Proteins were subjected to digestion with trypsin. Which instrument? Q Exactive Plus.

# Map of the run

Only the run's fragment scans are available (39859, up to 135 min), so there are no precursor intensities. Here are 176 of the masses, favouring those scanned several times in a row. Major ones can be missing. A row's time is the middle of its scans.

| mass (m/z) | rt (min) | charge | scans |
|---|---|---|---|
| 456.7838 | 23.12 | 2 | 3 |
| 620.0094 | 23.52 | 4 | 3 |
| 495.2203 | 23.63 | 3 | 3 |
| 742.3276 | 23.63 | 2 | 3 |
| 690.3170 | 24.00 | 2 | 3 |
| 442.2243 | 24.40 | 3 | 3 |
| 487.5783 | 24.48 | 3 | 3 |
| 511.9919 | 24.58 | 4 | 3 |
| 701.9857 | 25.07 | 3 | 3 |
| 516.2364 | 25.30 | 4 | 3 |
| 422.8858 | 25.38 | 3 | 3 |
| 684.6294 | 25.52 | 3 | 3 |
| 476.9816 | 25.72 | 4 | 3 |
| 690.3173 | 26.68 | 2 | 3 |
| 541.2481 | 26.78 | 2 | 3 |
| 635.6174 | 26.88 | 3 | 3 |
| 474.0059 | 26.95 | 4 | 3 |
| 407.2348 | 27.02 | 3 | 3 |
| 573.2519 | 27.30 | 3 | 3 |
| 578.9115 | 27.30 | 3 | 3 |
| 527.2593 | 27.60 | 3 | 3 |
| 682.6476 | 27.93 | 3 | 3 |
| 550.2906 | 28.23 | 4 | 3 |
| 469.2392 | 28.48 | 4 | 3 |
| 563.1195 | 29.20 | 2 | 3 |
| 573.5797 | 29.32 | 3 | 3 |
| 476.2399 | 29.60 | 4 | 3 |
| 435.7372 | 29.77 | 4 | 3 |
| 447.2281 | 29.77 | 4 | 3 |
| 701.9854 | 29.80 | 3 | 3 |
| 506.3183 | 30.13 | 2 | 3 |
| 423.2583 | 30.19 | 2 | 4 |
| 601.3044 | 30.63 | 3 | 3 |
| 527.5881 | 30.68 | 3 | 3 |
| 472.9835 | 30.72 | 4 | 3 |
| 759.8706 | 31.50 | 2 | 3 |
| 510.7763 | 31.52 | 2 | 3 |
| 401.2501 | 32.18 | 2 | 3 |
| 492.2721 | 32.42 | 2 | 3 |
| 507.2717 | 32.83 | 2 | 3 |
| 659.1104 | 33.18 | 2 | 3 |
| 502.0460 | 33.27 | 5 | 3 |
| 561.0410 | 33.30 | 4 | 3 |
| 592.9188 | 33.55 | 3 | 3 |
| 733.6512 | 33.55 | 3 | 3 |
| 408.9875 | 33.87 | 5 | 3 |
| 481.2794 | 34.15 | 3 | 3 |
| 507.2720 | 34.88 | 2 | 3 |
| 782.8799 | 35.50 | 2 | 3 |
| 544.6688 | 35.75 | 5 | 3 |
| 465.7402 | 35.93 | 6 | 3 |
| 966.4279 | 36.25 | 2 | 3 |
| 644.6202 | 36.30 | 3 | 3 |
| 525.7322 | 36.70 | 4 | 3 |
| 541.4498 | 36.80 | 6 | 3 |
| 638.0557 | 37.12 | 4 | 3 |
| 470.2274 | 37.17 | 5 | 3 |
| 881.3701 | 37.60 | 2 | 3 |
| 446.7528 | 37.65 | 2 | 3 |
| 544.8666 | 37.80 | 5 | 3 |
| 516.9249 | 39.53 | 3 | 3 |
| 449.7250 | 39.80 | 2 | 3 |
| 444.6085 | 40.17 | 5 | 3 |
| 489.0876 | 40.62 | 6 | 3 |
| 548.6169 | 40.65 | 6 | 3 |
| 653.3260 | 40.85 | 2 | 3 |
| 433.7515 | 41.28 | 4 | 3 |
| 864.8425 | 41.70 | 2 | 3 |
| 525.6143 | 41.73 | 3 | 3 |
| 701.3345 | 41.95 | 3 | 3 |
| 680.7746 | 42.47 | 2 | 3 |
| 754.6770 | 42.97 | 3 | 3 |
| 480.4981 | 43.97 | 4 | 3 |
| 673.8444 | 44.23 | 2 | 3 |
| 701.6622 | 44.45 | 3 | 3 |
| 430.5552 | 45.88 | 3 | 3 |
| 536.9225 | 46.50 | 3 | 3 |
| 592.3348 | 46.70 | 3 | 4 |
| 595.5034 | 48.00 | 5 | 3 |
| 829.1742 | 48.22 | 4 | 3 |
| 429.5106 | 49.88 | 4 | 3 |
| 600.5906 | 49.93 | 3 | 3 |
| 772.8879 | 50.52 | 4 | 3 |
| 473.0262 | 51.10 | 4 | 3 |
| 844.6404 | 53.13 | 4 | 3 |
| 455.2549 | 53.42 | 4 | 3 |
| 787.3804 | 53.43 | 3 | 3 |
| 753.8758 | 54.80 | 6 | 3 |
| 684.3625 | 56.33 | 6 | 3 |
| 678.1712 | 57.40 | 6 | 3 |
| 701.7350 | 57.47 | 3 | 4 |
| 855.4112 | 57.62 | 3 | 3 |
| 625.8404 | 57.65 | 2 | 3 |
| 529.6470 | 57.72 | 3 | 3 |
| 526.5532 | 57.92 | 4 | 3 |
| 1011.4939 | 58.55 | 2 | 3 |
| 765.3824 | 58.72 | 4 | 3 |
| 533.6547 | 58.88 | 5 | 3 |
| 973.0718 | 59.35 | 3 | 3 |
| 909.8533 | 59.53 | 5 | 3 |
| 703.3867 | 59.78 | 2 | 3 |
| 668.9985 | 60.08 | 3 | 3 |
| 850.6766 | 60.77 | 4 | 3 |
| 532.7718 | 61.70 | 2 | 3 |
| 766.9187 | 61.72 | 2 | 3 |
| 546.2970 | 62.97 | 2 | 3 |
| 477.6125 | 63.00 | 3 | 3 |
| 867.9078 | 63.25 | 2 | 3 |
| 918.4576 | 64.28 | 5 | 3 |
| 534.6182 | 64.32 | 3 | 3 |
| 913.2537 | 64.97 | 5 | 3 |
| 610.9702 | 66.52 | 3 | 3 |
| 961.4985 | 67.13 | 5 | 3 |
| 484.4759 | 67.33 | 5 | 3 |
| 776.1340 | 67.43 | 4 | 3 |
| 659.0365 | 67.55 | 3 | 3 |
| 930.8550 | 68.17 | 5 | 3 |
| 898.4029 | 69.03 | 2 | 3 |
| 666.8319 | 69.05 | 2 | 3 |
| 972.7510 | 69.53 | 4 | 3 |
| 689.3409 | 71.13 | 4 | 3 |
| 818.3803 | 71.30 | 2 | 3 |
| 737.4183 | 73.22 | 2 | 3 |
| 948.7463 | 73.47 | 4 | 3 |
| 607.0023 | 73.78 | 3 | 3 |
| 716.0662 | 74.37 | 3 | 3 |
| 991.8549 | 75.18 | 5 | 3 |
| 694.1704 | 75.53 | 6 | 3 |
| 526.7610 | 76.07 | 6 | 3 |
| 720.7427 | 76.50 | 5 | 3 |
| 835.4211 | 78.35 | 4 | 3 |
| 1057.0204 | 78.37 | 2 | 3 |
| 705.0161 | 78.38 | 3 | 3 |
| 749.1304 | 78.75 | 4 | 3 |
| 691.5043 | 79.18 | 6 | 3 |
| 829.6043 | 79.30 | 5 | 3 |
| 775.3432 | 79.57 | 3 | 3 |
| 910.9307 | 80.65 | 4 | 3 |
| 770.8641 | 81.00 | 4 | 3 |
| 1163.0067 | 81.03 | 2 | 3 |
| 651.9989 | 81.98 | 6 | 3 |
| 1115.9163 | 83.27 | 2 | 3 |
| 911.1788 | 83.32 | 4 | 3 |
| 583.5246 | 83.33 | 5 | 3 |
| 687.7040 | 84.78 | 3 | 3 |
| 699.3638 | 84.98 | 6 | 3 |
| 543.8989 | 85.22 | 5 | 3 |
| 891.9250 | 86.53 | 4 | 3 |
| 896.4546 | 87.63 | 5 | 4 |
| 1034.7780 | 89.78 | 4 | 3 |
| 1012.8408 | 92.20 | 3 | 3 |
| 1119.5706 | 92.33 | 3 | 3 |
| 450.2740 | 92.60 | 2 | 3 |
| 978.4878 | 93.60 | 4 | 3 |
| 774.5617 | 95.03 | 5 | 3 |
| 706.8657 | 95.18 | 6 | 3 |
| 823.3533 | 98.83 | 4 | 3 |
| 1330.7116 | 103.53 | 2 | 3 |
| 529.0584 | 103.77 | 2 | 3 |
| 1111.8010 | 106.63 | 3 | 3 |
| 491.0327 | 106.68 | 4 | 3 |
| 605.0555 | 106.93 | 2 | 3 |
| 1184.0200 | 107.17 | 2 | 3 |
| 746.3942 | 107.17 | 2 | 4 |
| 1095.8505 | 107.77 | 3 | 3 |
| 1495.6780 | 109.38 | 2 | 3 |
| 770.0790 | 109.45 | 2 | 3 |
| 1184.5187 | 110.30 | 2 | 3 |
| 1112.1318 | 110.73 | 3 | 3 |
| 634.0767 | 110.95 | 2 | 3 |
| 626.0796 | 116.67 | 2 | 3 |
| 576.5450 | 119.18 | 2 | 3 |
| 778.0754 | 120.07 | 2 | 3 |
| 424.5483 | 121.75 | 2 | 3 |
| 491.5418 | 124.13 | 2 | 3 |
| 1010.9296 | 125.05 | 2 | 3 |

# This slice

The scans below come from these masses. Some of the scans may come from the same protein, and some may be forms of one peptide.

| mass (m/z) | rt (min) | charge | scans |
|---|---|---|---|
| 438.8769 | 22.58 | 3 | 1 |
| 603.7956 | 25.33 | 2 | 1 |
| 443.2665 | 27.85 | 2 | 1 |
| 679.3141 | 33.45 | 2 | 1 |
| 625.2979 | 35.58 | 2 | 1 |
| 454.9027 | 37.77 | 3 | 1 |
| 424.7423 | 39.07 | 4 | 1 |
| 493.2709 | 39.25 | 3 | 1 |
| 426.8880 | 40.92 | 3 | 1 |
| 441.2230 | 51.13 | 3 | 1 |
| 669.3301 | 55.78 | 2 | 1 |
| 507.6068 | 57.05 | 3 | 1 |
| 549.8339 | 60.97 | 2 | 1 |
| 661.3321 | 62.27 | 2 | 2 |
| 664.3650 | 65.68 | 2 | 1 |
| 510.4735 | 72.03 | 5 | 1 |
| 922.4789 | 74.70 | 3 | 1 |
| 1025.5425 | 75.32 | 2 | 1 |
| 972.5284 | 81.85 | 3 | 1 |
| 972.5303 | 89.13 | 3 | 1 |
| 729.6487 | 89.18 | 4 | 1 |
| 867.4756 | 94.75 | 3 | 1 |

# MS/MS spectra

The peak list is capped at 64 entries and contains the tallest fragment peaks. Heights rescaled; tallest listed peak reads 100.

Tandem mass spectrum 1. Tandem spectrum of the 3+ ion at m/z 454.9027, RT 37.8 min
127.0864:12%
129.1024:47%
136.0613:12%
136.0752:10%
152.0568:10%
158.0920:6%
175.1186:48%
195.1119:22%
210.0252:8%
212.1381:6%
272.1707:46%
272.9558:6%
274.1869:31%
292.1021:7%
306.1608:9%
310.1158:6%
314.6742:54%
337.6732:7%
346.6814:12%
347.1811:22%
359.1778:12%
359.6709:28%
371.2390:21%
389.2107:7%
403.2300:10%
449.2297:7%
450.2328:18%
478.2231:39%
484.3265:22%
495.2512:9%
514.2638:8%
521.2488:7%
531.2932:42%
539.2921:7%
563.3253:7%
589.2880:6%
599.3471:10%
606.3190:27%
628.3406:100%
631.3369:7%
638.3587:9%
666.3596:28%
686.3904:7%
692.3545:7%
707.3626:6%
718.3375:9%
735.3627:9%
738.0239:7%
Interpretation: (carb)-RFMKEPQEVR
Probability: 85%
Peak labels: y1 = 175.1186, y2 = 274.1869, y3 = 403.2300, y4 = 531.2932, y5 = 628.3406, y5++ = 314.6742, b2 = 347.1811, b3 = 478.2231, b4 = 606.3190, b5 = 735.3627, y1-NH3 = 158.0920, y4-NH3 = 514.2638, y5-NH3++ = 306.1608, b4-NH3 = 589.2880, b5-NH3 = 718.3375, b5-H2O++ = 359.1778, b5-NH3++ = 359.6709, a3 = 450.2328, a5 = 707.3626, precursor-NH3+++ = 449.2297

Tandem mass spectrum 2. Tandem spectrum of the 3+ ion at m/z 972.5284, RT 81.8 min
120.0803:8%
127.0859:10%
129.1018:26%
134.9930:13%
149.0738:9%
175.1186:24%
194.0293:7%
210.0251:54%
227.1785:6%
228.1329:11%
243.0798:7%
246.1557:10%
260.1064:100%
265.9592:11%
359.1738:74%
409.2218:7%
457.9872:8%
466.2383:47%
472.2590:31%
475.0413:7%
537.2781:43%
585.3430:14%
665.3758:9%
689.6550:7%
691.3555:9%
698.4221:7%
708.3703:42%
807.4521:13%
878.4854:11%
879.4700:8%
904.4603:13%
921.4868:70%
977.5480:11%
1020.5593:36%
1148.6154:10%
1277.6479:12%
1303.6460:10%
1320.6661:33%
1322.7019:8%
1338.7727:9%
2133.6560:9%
Interpretation: MQVILLDKVANLGSLGDQVNVK(carb)AGYAR
Probability: 90%
Peak labels: y1 = 175.1186, y2 = 246.1557, y3 = 409.2218, y4 = 466.2383, y5 = 537.2781, y6 = 708.3703, y7 = 807.4521, y8 = 921.4868, y9 = 1020.5593, y10 = 1148.6154, y12 = 1320.6661, b2 = 260.1064, b3 = 359.1738, b4 = 472.2590, b5 = 585.3430, b6 = 698.4221, b12 = 1338.7727, y6-NH3 = 691.3555, y8-NH3 = 904.4603, y12-NH3 = 1303.6460, b2-NH3 = 243.0798, int. QV = 228.1329

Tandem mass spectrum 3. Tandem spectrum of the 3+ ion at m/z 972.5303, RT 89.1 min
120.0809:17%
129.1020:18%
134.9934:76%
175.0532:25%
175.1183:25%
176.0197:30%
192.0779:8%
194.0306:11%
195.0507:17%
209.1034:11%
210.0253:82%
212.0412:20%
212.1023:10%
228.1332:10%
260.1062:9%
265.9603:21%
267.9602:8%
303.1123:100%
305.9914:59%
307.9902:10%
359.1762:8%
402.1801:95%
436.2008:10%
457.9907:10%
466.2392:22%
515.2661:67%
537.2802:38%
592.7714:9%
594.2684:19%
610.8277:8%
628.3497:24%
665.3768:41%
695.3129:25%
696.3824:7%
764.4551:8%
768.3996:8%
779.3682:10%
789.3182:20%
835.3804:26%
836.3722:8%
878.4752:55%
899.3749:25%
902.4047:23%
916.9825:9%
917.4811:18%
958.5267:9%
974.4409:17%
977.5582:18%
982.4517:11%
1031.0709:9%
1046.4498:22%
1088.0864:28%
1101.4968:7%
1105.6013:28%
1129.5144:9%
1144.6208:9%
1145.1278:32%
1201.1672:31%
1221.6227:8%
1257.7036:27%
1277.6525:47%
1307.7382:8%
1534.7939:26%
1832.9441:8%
Same precursor as scan 2, but 7 min later. A modification may sit on another residue here, which would move the fragments between the two sites. The peaks in common include that scan's y1, y4 and y5.
Interpretation: (carb)-MQVILLDKVANLGSLGDQVNVKAGYAR
Probability: 90%
Peak labels: y1 = 175.1183, y4 = 466.2392, y5 = 537.2802, y6 = 665.3768, y7 = 764.4551, y8 = 878.4752, y9 = 977.5582, y10 = 1105.6013, y11++ = 610.8277, y12 = 1277.6525, y15 = 1534.7939, y18 = 1832.9441, y18++ = 916.9825, y21++ = 1088.0864, y22++ = 1144.6208, y23++ = 1201.1672, y24++ = 1257.7036, b1 = 175.0532, b2 = 303.1123, b3 = 402.1801, b4 = 515.2661, b5 = 628.3497, int. QV = 228.1332, y18++ 13C = 917.4811

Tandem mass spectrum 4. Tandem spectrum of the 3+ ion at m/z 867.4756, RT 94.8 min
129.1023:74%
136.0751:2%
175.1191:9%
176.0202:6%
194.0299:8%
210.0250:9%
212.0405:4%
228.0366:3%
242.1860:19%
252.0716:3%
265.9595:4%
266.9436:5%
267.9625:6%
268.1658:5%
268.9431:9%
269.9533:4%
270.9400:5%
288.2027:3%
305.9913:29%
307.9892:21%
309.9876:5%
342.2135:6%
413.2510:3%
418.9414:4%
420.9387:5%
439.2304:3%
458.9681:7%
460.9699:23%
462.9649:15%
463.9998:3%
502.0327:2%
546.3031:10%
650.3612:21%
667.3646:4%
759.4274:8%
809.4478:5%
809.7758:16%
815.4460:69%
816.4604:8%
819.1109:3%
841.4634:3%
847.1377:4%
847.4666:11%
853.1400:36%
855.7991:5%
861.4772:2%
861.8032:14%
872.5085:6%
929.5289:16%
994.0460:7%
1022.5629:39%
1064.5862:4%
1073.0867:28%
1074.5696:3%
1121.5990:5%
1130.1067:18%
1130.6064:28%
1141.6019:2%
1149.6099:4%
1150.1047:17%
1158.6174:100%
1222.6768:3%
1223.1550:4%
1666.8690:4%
Interpretation: LK(carb)GNTGENLLALLEGRLDNVVYR
Probability: 55%
Also possible: (carb)-LKGNTGENLLALLEGRLDNVVYR (30%)
Same sequence; the site is what is uncertain.
Peak labels, assuming the first: y1 = 175.1191, y5 = 650.3612, y9++ = 546.3031, y11++ = 667.3646, y13++ = 759.4274, y15++ = 872.5085, y16++ = 929.5289, y17++ = 994.0460, y18++ = 1022.5629, y19++ = 1073.0867, y20++ = 1130.1067, y21++ = 1158.6174, b3 = 342.2135, y9-NH3 = 1074.5696, y20-NH3++ = 1121.5990, y21-H2O++ = 1149.6099, y21-NH3++ = 1150.1047, b2-NH3 = 268.1658, b4-NH3 = 439.2304, precursor-H2O+++ = 861.4772, precursor-NH3+++ = 861.8032, immonium Y = 136.0751, y20++ 13C = 1130.6064

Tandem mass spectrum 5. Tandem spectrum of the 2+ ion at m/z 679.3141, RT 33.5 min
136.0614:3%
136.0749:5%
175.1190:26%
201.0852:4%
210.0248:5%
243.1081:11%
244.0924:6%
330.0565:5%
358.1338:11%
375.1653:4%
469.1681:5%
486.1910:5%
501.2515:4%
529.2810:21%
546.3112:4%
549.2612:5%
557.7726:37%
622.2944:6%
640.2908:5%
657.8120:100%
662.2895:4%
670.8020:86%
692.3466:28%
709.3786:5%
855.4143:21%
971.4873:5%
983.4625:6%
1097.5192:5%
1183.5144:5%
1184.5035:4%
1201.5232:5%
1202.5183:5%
Interpretation: (carb)-AENQYYGTGRR
Probability: 85%
Peak labels: y1 = 175.1190, y5 = 546.3112, y6 = 709.3786, y9++ = 557.7726, y10++ = 622.2944, b2 = 244.0924, b3 = 358.1338, b4 = 486.1910, b10 = 1183.5144, y5-NH3 = 529.2810, y6-NH3 = 692.3466, y7-NH3 = 855.4143, y8-NH3 = 983.4625, y9-NH3 = 1097.5192, y9-NH3++ = 549.2612, b4-NH3 = 469.1681, precursor-NH3++ = 670.8020, int. NQ = 243.1081, immonium Y = 136.0749

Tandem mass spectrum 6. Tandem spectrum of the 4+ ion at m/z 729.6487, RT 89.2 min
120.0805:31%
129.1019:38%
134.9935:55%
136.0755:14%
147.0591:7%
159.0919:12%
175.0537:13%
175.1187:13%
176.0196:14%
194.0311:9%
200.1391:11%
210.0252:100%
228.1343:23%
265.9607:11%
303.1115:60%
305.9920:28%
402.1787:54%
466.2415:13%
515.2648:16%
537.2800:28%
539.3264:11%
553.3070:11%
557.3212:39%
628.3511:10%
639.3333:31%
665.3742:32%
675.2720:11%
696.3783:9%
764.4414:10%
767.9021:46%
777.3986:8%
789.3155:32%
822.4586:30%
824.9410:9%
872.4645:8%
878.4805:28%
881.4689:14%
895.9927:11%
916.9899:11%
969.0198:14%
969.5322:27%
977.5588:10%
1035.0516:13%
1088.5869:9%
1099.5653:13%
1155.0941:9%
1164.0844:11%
Same neutral mass as scan 2, at another charge, but 7 min later. A modification may sit on another residue here, which would move the fragments between the two sites. Shared peaks include that scan's y1, y4 and y5.
Interpretation: (carb)-MQVILLDKVANLGSLGDQVNVKAGYAR
Probability: 90%
Peak labels: y1 = 175.1187, y4 = 466.2415, y5 = 537.2800, y6 = 665.3742, y7 = 764.4414, y8 = 878.4805, y9 = 977.5588, y10++ = 553.3070, y12++ = 639.3333, y15++ = 767.9021, y17++ = 881.4689, y18++ = 916.9899, b1 = 175.0537, b2 = 303.1115, b3 = 402.1787, b4 = 515.2648, b5 = 628.3511, y10-NH3 = 1088.5869, y17-H2O++ = 872.4645, a1 = 147.0591, int. KA = 200.1391, int. QV = 228.1343, immonium Y = 136.0755

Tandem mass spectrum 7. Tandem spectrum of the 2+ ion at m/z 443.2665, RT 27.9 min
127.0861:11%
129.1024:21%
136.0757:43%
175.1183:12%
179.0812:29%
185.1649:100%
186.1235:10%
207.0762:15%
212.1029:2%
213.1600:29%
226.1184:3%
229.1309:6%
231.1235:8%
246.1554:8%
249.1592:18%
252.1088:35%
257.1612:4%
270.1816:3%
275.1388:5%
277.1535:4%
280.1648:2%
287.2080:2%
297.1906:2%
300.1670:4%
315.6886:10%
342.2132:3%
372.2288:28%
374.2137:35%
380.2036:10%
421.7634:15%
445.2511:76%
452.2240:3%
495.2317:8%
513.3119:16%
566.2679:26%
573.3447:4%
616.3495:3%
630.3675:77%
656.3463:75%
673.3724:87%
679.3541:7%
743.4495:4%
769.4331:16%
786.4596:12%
Interpretation: VLGK(carb)AGAAR
Probability: 80%
Also possible: (carb)-VLGKAGAAR (10%)
Same sequence; the site is what is uncertain.
Peak labels, assuming the first: y1 = 175.1183, y2 = 246.1554, y4 = 374.2137, y5 = 445.2511, y6 = 616.3495, y7 = 673.3724, y8 = 786.4596, b2 = 213.1600, b3 = 270.1816, y2-NH3 = 229.1309, y3-NH3 = 300.1670, y7-NH3 = 656.3463, y8-NH3 = 769.4331, a2 = 185.1649, int. LGK(carb) = 342.2132

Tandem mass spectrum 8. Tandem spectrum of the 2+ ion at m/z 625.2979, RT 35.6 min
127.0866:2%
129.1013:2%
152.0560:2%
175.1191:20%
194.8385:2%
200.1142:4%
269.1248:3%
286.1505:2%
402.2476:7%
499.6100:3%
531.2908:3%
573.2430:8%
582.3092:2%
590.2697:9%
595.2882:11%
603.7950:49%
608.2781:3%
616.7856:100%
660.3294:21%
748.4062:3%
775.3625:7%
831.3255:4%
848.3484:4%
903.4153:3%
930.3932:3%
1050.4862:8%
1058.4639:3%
Interpretation: (carb)-RFQDEEVQR
Probability: 90%
Peak labels: y1 = 175.1191, y3 = 402.2476, y4 = 531.2908, y5 = 660.3294, y6 = 775.3625, y7 = 903.4153, y8 = 1050.4862, b1 = 200.1142, b4 = 590.2697, b6 = 848.3484, y2-NH3 = 286.1505, b4-NH3 = 573.2430, b6-NH3 = 831.3255, b7-NH3 = 930.3932, b8-NH3 = 1058.4639, precursor-NH3++ = 616.7856

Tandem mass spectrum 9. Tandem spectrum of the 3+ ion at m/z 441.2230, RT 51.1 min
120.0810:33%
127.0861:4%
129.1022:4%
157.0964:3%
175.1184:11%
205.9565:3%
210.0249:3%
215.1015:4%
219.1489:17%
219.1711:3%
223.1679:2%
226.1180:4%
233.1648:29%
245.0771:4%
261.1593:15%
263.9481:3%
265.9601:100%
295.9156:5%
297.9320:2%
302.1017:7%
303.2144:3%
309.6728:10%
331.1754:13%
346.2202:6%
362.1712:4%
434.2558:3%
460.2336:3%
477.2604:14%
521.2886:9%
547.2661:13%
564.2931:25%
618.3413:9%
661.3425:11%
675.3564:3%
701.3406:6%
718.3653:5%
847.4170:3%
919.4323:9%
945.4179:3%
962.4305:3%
Interpretation: IFVDEGPSMK(carb)R
Probability: 90%
Peak labels: y1 = 175.1184, y2 = 346.2202, y3 = 477.2604, y4 = 564.2931, y5 = 661.3425, y5++ = 331.1754, y6 = 718.3653, y7 = 847.4170, y8 = 962.4305, b2 = 261.1593, y3-NH3 = 460.2336, y4-NH3 = 547.2661, y6-NH3 = 701.3406, y8-NH3 = 945.4179, a2 = 233.1648, int. VD = 215.1015, int. DE = 245.0771, int. FVD = 362.1712, immonium F = 120.0810

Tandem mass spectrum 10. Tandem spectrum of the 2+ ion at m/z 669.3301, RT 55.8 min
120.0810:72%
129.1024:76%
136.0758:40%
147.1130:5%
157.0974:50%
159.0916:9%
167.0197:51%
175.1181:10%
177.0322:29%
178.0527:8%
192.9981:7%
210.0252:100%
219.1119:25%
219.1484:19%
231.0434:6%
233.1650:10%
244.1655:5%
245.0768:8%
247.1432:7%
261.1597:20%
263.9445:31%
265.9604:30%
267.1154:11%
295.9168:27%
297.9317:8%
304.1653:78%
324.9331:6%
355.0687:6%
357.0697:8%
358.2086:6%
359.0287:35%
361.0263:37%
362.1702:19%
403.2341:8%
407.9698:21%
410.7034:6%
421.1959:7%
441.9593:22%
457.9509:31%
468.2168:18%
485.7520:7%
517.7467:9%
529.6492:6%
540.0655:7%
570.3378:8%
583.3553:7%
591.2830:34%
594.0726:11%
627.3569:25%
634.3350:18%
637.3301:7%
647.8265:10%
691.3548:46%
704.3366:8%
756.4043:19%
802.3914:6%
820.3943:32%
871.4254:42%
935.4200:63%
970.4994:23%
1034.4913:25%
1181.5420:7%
Interpretation: (carb)-IFVDEGPSM(ox)KR
Probability: 85%
Peak labels: y1 = 175.1181, y5 = 634.3350, y6 = 691.3548, y7 = 820.3943, y7++ = 410.7034, y8 = 935.4200, y8++ = 468.2168, y9 = 1034.4913, y9++ = 517.7467, y10 = 1181.5420, y10++ = 591.2830, b1 = 157.0974, b2 = 304.1653, b3 = 403.2341, b6 = 704.3366, y5-CH4SO = 570.3378, y6-CH4SO = 627.3569, y7-CH4SO = 756.4043, y7-H2O = 802.3914, y8-CH4SO = 871.4254, y9-CH4SO = 970.4994, y9-CH4SO++ = 485.7520, a1 = 129.1024, precursor-CH4SO++ = 637.3301, int. FV-CO = 219.1484, int. DE = 245.0768, int. FV = 247.1432, int. FVD = 362.1702, immonium F = 120.0810

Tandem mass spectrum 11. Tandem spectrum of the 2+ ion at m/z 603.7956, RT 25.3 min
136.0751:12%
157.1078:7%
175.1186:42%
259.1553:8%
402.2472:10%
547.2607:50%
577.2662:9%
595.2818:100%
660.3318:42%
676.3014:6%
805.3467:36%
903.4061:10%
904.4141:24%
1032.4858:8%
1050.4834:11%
Against scan 8, this peptide measures about 43.00 Da lighter. Recurring here: that scan's y1, y3, y5, y7 and y8. Shifted by that mass: that scan's b4 to 547.2607, b6 to 805.3467.
Interpretation: RFQDEEVQR
Probability: 99%
Peak labels: y1 = 175.1186, y3 = 402.2472, y5 = 660.3318, y7 = 903.4061, y8 = 1050.4834, b4 = 547.2607, b5 = 676.3014, b6 = 805.3467, b7 = 904.4141, b8 = 1032.4858, y1-H2O = 157.1078, precursor-NH3++ = 595.2818

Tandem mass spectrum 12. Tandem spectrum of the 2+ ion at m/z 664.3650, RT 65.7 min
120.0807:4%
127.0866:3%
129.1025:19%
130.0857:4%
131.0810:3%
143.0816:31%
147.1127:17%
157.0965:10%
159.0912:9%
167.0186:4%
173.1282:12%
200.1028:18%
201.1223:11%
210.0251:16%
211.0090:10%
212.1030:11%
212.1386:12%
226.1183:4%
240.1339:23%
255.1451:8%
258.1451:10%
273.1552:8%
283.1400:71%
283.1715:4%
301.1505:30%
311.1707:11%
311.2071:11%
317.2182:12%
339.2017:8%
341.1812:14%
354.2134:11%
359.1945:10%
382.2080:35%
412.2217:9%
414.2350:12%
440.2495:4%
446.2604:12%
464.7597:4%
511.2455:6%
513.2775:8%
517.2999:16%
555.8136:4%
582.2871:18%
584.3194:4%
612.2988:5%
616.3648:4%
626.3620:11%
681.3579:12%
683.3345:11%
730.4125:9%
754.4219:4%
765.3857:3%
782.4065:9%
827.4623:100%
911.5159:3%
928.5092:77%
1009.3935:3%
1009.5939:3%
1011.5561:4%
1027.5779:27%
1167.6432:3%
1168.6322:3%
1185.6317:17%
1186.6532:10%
Interpretation: (carb)-VGTVTPNVAEAVK
Probability: 85%
Peak labels: y1 = 147.1127, y3 = 317.2182, y4 = 446.2604, y5 = 517.2999, y6 = 616.3648, y7 = 730.4125, y8 = 827.4623, y8++ = 414.2350, y9 = 928.5092, y9++ = 464.7597, y10 = 1027.5779, b1 = 143.0816, b2 = 200.1028, b3 = 301.1505, y1-H2O = 129.1025, y1-NH3 = 130.0857, y11-H2O++ = 555.8136, y12-H2O = 1167.6432, y12-H2O++ = 584.3194, b3-H2O = 283.1400, b4-H2O = 382.2080, a3 = 273.1552, int. TV-CO = 173.1282, int. TV = 201.1223, int. PN = 212.1030, int. GTV-H2O = 240.1339, int. GTV = 258.1451, int. PNV = 311.1707, int. GTVT = 359.1945, int. VTPN = 412.2217, int. PNVAEA = 582.2871

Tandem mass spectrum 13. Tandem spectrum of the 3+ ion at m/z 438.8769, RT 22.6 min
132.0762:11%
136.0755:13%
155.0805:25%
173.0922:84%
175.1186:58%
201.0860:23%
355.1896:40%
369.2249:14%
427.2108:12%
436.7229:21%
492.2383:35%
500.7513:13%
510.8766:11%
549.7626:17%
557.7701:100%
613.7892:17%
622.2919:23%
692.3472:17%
Against scan 5, this peptide measures about 43.00 Da lighter. Shared peaks include scan 5's y1, y9++ and y10++. Shifted by that mass: that scan's b2 to 201.0860.
Interpretation: AENQYYGTGRR
Probability: 99%
Peak labels: y1 = 175.1186, y6++ = 355.1896, y7++ = 436.7229, y8++ = 500.7513, y9++ = 557.7701, y10++ = 622.2919, b2 = 201.0860, y6-NH3 = 692.3472, y8-NH3++ = 492.2383, a2 = 173.0922, immonium Y = 136.0755

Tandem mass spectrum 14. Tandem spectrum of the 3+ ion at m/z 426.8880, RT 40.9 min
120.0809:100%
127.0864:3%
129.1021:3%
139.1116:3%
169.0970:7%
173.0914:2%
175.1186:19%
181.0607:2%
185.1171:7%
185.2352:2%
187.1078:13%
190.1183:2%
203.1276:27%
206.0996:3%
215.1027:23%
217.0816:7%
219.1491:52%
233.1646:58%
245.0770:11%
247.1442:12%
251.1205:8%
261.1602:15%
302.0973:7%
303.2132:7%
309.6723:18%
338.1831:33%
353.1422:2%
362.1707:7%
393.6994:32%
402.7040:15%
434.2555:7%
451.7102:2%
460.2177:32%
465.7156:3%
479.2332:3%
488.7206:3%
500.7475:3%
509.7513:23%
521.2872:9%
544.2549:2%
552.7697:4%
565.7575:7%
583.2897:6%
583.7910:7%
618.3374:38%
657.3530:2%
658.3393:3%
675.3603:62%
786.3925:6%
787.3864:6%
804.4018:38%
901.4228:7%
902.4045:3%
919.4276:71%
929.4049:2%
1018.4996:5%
Relative to scan 9, the neutral mass is about 43.01 Da lighter. Recurring here: that scan's b2 and y1. Moved by the same mass, divided by the ion's charge: scan 9's y2 to 303.2132, y3 to 434.2555, y4 to 521.2872, y5 to 618.3374, y5++ to 309.6723.
Interpretation: IFVDEGPSMKR
Probability: 99%
Peak labels: y1 = 175.1186, y2 = 303.2132, y3 = 434.2555, y4 = 521.2872, y5 = 618.3374, y5++ = 309.6723, y6 = 675.3603, y6++ = 338.1831, y7 = 804.4018, y7++ = 402.7040, y8 = 919.4276, y8++ = 460.2177, y9 = 1018.4996, y9++ = 509.7513, y10++ = 583.2897, b2 = 261.1602, b10++ = 552.7697, y6-H2O = 657.3530, y6-NH3 = 658.3393, y7-H2O = 786.3925, y7-H2O++ = 393.6994, y8-H2O = 901.4228, y8-NH3 = 902.4045, y9-H2O++ = 500.7475, b10-NH3++ = 544.2549, a2 = 233.1646, int. VD-CO = 187.1078, int. VD = 215.1027, int. DE-CO = 217.0816, int. FV-CO = 219.1491, int. DE = 245.0770, int. FV = 247.1442, int. DEG = 302.0973, int. FVD = 362.1707, immonium F = 120.0809, y10++ 13C = 583.7910

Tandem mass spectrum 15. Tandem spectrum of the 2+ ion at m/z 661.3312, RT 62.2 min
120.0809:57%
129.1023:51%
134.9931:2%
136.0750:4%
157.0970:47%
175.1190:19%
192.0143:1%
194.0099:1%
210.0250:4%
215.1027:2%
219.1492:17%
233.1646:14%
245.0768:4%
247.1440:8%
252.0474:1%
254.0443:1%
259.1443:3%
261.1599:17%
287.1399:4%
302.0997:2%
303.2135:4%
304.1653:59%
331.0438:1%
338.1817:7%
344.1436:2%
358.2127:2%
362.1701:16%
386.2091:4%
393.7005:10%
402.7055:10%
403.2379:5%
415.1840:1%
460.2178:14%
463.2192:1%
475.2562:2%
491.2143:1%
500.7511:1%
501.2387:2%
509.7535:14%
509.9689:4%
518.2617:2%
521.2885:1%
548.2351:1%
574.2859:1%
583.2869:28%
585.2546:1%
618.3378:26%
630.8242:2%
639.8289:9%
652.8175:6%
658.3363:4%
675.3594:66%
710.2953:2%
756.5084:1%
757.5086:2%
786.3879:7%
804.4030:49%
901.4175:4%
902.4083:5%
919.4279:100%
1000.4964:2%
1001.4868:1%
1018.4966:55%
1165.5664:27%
Compared with scan 10, the neutral mass is about 16.00 Da lighter. The peaks in common include that scan's b1, b2, b3 and y1. Shifted by that mass, divided by the ion's charge: that scan's y5 to 618.3378, y6 to 675.3594, y7 to 804.4030, y7++ to 402.7055, y8 to 919.4279.
Interpretation: (carb)-IFVDEGPSMKR
Probability: 70%
Peak labels: y1 = 175.1190, y2 = 303.2135, y4 = 521.2885, y5 = 618.3378, y6 = 675.3594, y6++ = 338.1817, y7 = 804.4030, y7++ = 402.7055, y8 = 919.4279, y8++ = 460.2178, y9 = 1018.4966, y9++ = 509.7535, y10 = 1165.5664, y10++ = 583.2869, b1 = 157.0970, b2 = 304.1653, b3 = 403.2379, b4 = 518.2617, y6-NH3 = 658.3363, y7-H2O = 786.3879, y7-H2O++ = 393.7005, y8-H2O = 901.4175, y8-NH3 = 902.4083, y9-H2O = 1000.4964, y9-H2O++ = 500.7511, y9-NH3++ = 501.2387, a1 = 129.1023, precursor-NH3++ = 652.8175, int. VD = 215.1027, int. FV-CO = 219.1492, int. DE = 245.0768, int. FV = 247.1440, int. DEG = 302.0997, int. VDE = 344.1436, int. FVD = 362.1701, int. FVDE = 491.2143, immonium F = 120.0809

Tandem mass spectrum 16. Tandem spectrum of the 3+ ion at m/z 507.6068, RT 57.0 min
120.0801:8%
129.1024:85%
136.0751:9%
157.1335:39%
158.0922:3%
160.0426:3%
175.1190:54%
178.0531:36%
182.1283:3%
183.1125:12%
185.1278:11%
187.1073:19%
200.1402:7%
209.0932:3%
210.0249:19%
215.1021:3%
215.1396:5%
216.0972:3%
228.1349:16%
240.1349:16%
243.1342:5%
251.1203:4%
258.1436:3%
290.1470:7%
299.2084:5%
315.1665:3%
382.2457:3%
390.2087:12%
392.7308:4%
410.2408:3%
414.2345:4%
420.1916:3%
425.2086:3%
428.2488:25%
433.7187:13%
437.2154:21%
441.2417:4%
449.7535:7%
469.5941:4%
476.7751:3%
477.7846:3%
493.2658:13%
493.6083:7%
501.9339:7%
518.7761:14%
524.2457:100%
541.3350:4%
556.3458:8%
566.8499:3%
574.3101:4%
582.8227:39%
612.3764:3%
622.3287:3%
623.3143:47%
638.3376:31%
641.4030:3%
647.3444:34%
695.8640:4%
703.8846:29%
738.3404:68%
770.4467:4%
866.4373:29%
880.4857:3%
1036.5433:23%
Interpretation: (carb)-ALEKGIKDVSFDR
Probability: 85%
Peak labels: y1 = 175.1190, y2 = 290.1470, y3 = 437.2154, y4 = 524.2457, y5 = 623.3143, y6 = 738.3404, y7 = 866.4373, y7++ = 433.7187, y9 = 1036.5433, y9++ = 518.7761, y10++ = 582.8227, y11++ = 647.3444, y12++ = 703.8846, y12+++ = 469.5941, b2 = 228.1349, b8++ = 449.7535, y1-NH3 = 158.0922, y3-NH3 = 420.1916, y7-NH3++ = 425.2086, y10-NH3++ = 574.3101, y11-H2O++ = 638.3376, b8-H2O = 880.4857, b8-NH3++ = 441.2417, a2 = 200.1402, precursor-NH3+++ = 501.9339, int. VS = 187.1073, int. DV = 215.1021, int. LE-CO = 215.1396, int. EK-H2O = 240.1349, int. LE = 243.1342, int. EK = 258.1436, int. KGI = 299.2084, int. EKG = 315.1665, int. GIKD = 414.2345, int. LEKG = 428.2488, immonium F = 120.0801

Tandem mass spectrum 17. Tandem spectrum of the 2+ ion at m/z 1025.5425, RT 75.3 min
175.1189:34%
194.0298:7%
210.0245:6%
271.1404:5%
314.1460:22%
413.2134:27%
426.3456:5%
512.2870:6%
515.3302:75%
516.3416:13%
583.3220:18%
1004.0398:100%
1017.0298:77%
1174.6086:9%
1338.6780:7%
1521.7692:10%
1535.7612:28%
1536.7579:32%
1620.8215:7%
Interpretation: (carb)-GVNVVALYGGQRYDVQLR
Probability: 40%
Peak labels: y1 = 175.1189, y4 = 515.3302, b3 = 314.1460, b4 = 413.2134, b5 = 512.2870, b6 = 583.3220, b14 = 1535.7612, y13-NH3 = 1521.7692, precursor-NH3++ = 1017.0298, b14 13C = 1536.7579

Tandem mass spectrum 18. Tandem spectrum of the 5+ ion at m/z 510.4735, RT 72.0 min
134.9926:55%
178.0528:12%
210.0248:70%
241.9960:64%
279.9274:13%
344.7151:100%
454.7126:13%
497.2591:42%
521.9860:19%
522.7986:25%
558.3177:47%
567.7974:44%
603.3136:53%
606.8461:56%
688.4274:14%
Interpretation: MNLQHHFLIAMPALQDPIFRR
Probability: 90%
Peak labels: y5 = 688.4274, y5++ = 344.7151, y8++ = 522.7986, y9++ = 558.3177, y10++ = 606.8461, b7++ = 454.7126, b9++ = 567.7974, b10++ = 603.3136

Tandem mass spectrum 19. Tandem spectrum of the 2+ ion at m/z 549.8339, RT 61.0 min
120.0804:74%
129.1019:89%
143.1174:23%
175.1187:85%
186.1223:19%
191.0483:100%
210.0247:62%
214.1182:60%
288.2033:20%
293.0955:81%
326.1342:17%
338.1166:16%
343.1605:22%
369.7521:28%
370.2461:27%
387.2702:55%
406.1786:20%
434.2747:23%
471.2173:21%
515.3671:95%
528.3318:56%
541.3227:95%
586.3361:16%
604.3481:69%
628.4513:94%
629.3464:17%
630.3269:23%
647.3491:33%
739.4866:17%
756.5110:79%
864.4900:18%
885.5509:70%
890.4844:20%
Interpretation: (carb)-GLEQLKVIR
Probability: 90%
Peak labels: y1 = 175.1187, y2 = 288.2033, y3 = 387.2702, y4 = 515.3671, y5 = 628.4513, y6 = 756.5110, y7 = 885.5509, b2 = 214.1182, b3 = 343.1605, b4 = 471.2173, y3-NH3 = 370.2461, y6-NH3 = 739.4866, y7-H2O++ = 434.2747, a2 = 186.1223, precursor-NH3++ = 541.3227

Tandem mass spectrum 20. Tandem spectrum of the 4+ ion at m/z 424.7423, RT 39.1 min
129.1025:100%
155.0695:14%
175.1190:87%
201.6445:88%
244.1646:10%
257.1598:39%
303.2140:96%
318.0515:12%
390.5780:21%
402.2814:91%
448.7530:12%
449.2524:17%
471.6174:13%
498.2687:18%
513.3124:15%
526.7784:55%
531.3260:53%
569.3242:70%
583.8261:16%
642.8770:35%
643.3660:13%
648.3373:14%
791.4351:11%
Interpretation: (pyro)-QATKDAGRIAGLEVKR
Probability: 99%
Peak labels: y1 = 175.1190, y2 = 303.2140, y3 = 402.2814, y3++ = 201.6445, y4 = 531.3260, y11+++ = 390.5780, y12++ = 642.8770, y13+++ = 471.6174, b10++ = 498.2687, b11++ = 526.7784, y4-H2O = 513.3124, y4-H2O++ = 257.1598

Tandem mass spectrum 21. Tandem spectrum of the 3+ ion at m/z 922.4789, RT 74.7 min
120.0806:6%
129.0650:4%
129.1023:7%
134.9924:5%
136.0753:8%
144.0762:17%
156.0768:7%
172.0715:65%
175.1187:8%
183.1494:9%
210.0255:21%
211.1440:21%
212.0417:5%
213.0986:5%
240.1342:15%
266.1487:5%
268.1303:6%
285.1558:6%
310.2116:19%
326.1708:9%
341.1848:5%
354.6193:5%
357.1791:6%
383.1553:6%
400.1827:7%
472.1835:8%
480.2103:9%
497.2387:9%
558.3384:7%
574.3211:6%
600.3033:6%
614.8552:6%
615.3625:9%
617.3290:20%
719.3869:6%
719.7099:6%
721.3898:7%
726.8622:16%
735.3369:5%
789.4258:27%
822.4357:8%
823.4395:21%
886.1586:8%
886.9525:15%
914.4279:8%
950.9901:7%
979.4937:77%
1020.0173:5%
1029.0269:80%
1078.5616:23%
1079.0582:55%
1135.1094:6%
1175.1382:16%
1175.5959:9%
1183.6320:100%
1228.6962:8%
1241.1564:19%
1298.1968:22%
Interpretation: (carb)-QLDPLVVGQEHYDTARGVQSILQR
Probability: 80%
Peak labels: y1 = 175.1187, y11 = 1228.6962, y11++ = 614.8552, y14++ = 822.4357, y15++ = 886.9525, y16++ = 950.9901, y17++ = 979.4937, y18++ = 1029.0269, y19++ = 1078.5616, y20++ = 1135.1094, y21++ = 1183.6320, y21+++ = 789.4258, y22++ = 1241.1564, b1 = 172.0715, b2 = 285.1558, b3 = 400.1827, b4 = 497.2387, b21++ = 1175.5959, y18-H2O++ = 1020.0173, b2-NH3 = 268.1303, b3-NH3 = 383.1553, b4-NH3 = 480.2103, a1 = 144.0762, int. PL-CO = 183.1494, int. PL = 211.1440, int. PLV = 310.2116, int. LDP = 326.1708, immonium Y = 136.0753, y11++ 13C = 615.3625, y19++ 13C = 1079.0582

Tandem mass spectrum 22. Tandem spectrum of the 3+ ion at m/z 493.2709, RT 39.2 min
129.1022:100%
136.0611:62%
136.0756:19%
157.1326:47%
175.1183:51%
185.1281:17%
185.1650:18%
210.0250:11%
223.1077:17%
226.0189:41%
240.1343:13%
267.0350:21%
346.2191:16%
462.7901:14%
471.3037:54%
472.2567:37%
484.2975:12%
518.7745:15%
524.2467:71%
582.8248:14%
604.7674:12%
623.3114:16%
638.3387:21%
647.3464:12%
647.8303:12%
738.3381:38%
Compared with scan 16, the neutral mass is about 43.01 Da lighter. Recurring here: scan 16's y1, y4, y5, y6, y9++, y10++ and y11++. Shifted by that mass: that scan's b2 to 185.1281.
Interpretation: ALEKGIKDVSFDR
Probability: 99%
Peak labels: y1 = 175.1183, y4 = 524.2467, y5 = 623.3114, y6 = 738.3381, y9++ = 518.7745, y10++ = 582.8248, y11++ = 647.3464, b2 = 185.1281, y11-H2O++ = 638.3387, a2 = 157.1326

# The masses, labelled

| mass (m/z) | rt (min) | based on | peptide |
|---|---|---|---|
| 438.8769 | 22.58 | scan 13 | AENQYYGTGRR |
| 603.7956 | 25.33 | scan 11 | RFQDEEVQR |
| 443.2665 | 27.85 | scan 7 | VLGK(carb)AGAAR (site uncertain) |
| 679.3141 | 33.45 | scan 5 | (carb)-AENQYYGTGRR |
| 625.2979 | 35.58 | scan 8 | (carb)-RFQDEEVQR |
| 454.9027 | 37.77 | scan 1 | (carb)-RFMKEPQEVR |
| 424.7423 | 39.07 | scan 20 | (pyro)-QATKDAGRIAGLEVKR |
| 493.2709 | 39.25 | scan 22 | ALEKGIKDVSFDR |
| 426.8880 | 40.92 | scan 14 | IFVDEGPSMKR |
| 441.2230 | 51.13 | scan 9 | IFVDEGPSMK(carb)R |
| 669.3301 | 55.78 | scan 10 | (carb)-IFVDEGPSM(ox)KR |
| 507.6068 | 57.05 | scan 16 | (carb)-ALEKGIKDVSFDR |
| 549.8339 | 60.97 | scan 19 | (carb)-GLEQLKVIR |
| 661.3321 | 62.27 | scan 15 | (carb)-IFVDEGPSMKR (uncertain) |
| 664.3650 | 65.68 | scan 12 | (carb)-VGTVTPNVAEAVK |
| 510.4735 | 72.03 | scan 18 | MNLQHHFLIAMPALQDPIFRR |
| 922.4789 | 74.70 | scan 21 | (carb)-QLDPLVVGQEHYDTARGVQSILQR (uncertain) |
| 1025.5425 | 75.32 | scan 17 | (carb)-GVNVVALYGGQRYDVQLR (only a guess) |
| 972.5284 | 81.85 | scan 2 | MQVILLDKVANLGSLGDQVNVK(carb)AGYAR |
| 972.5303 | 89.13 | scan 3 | (carb)-MQVILLDKVANLGSLGDQVNVKAGYAR |
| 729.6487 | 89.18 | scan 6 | (carb)-MQVILLDKVANLGSLGDQVNVKAGYAR |
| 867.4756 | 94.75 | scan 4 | LK(carb)GNTGENLLALLEGRLDNVVYR (site uncertain) |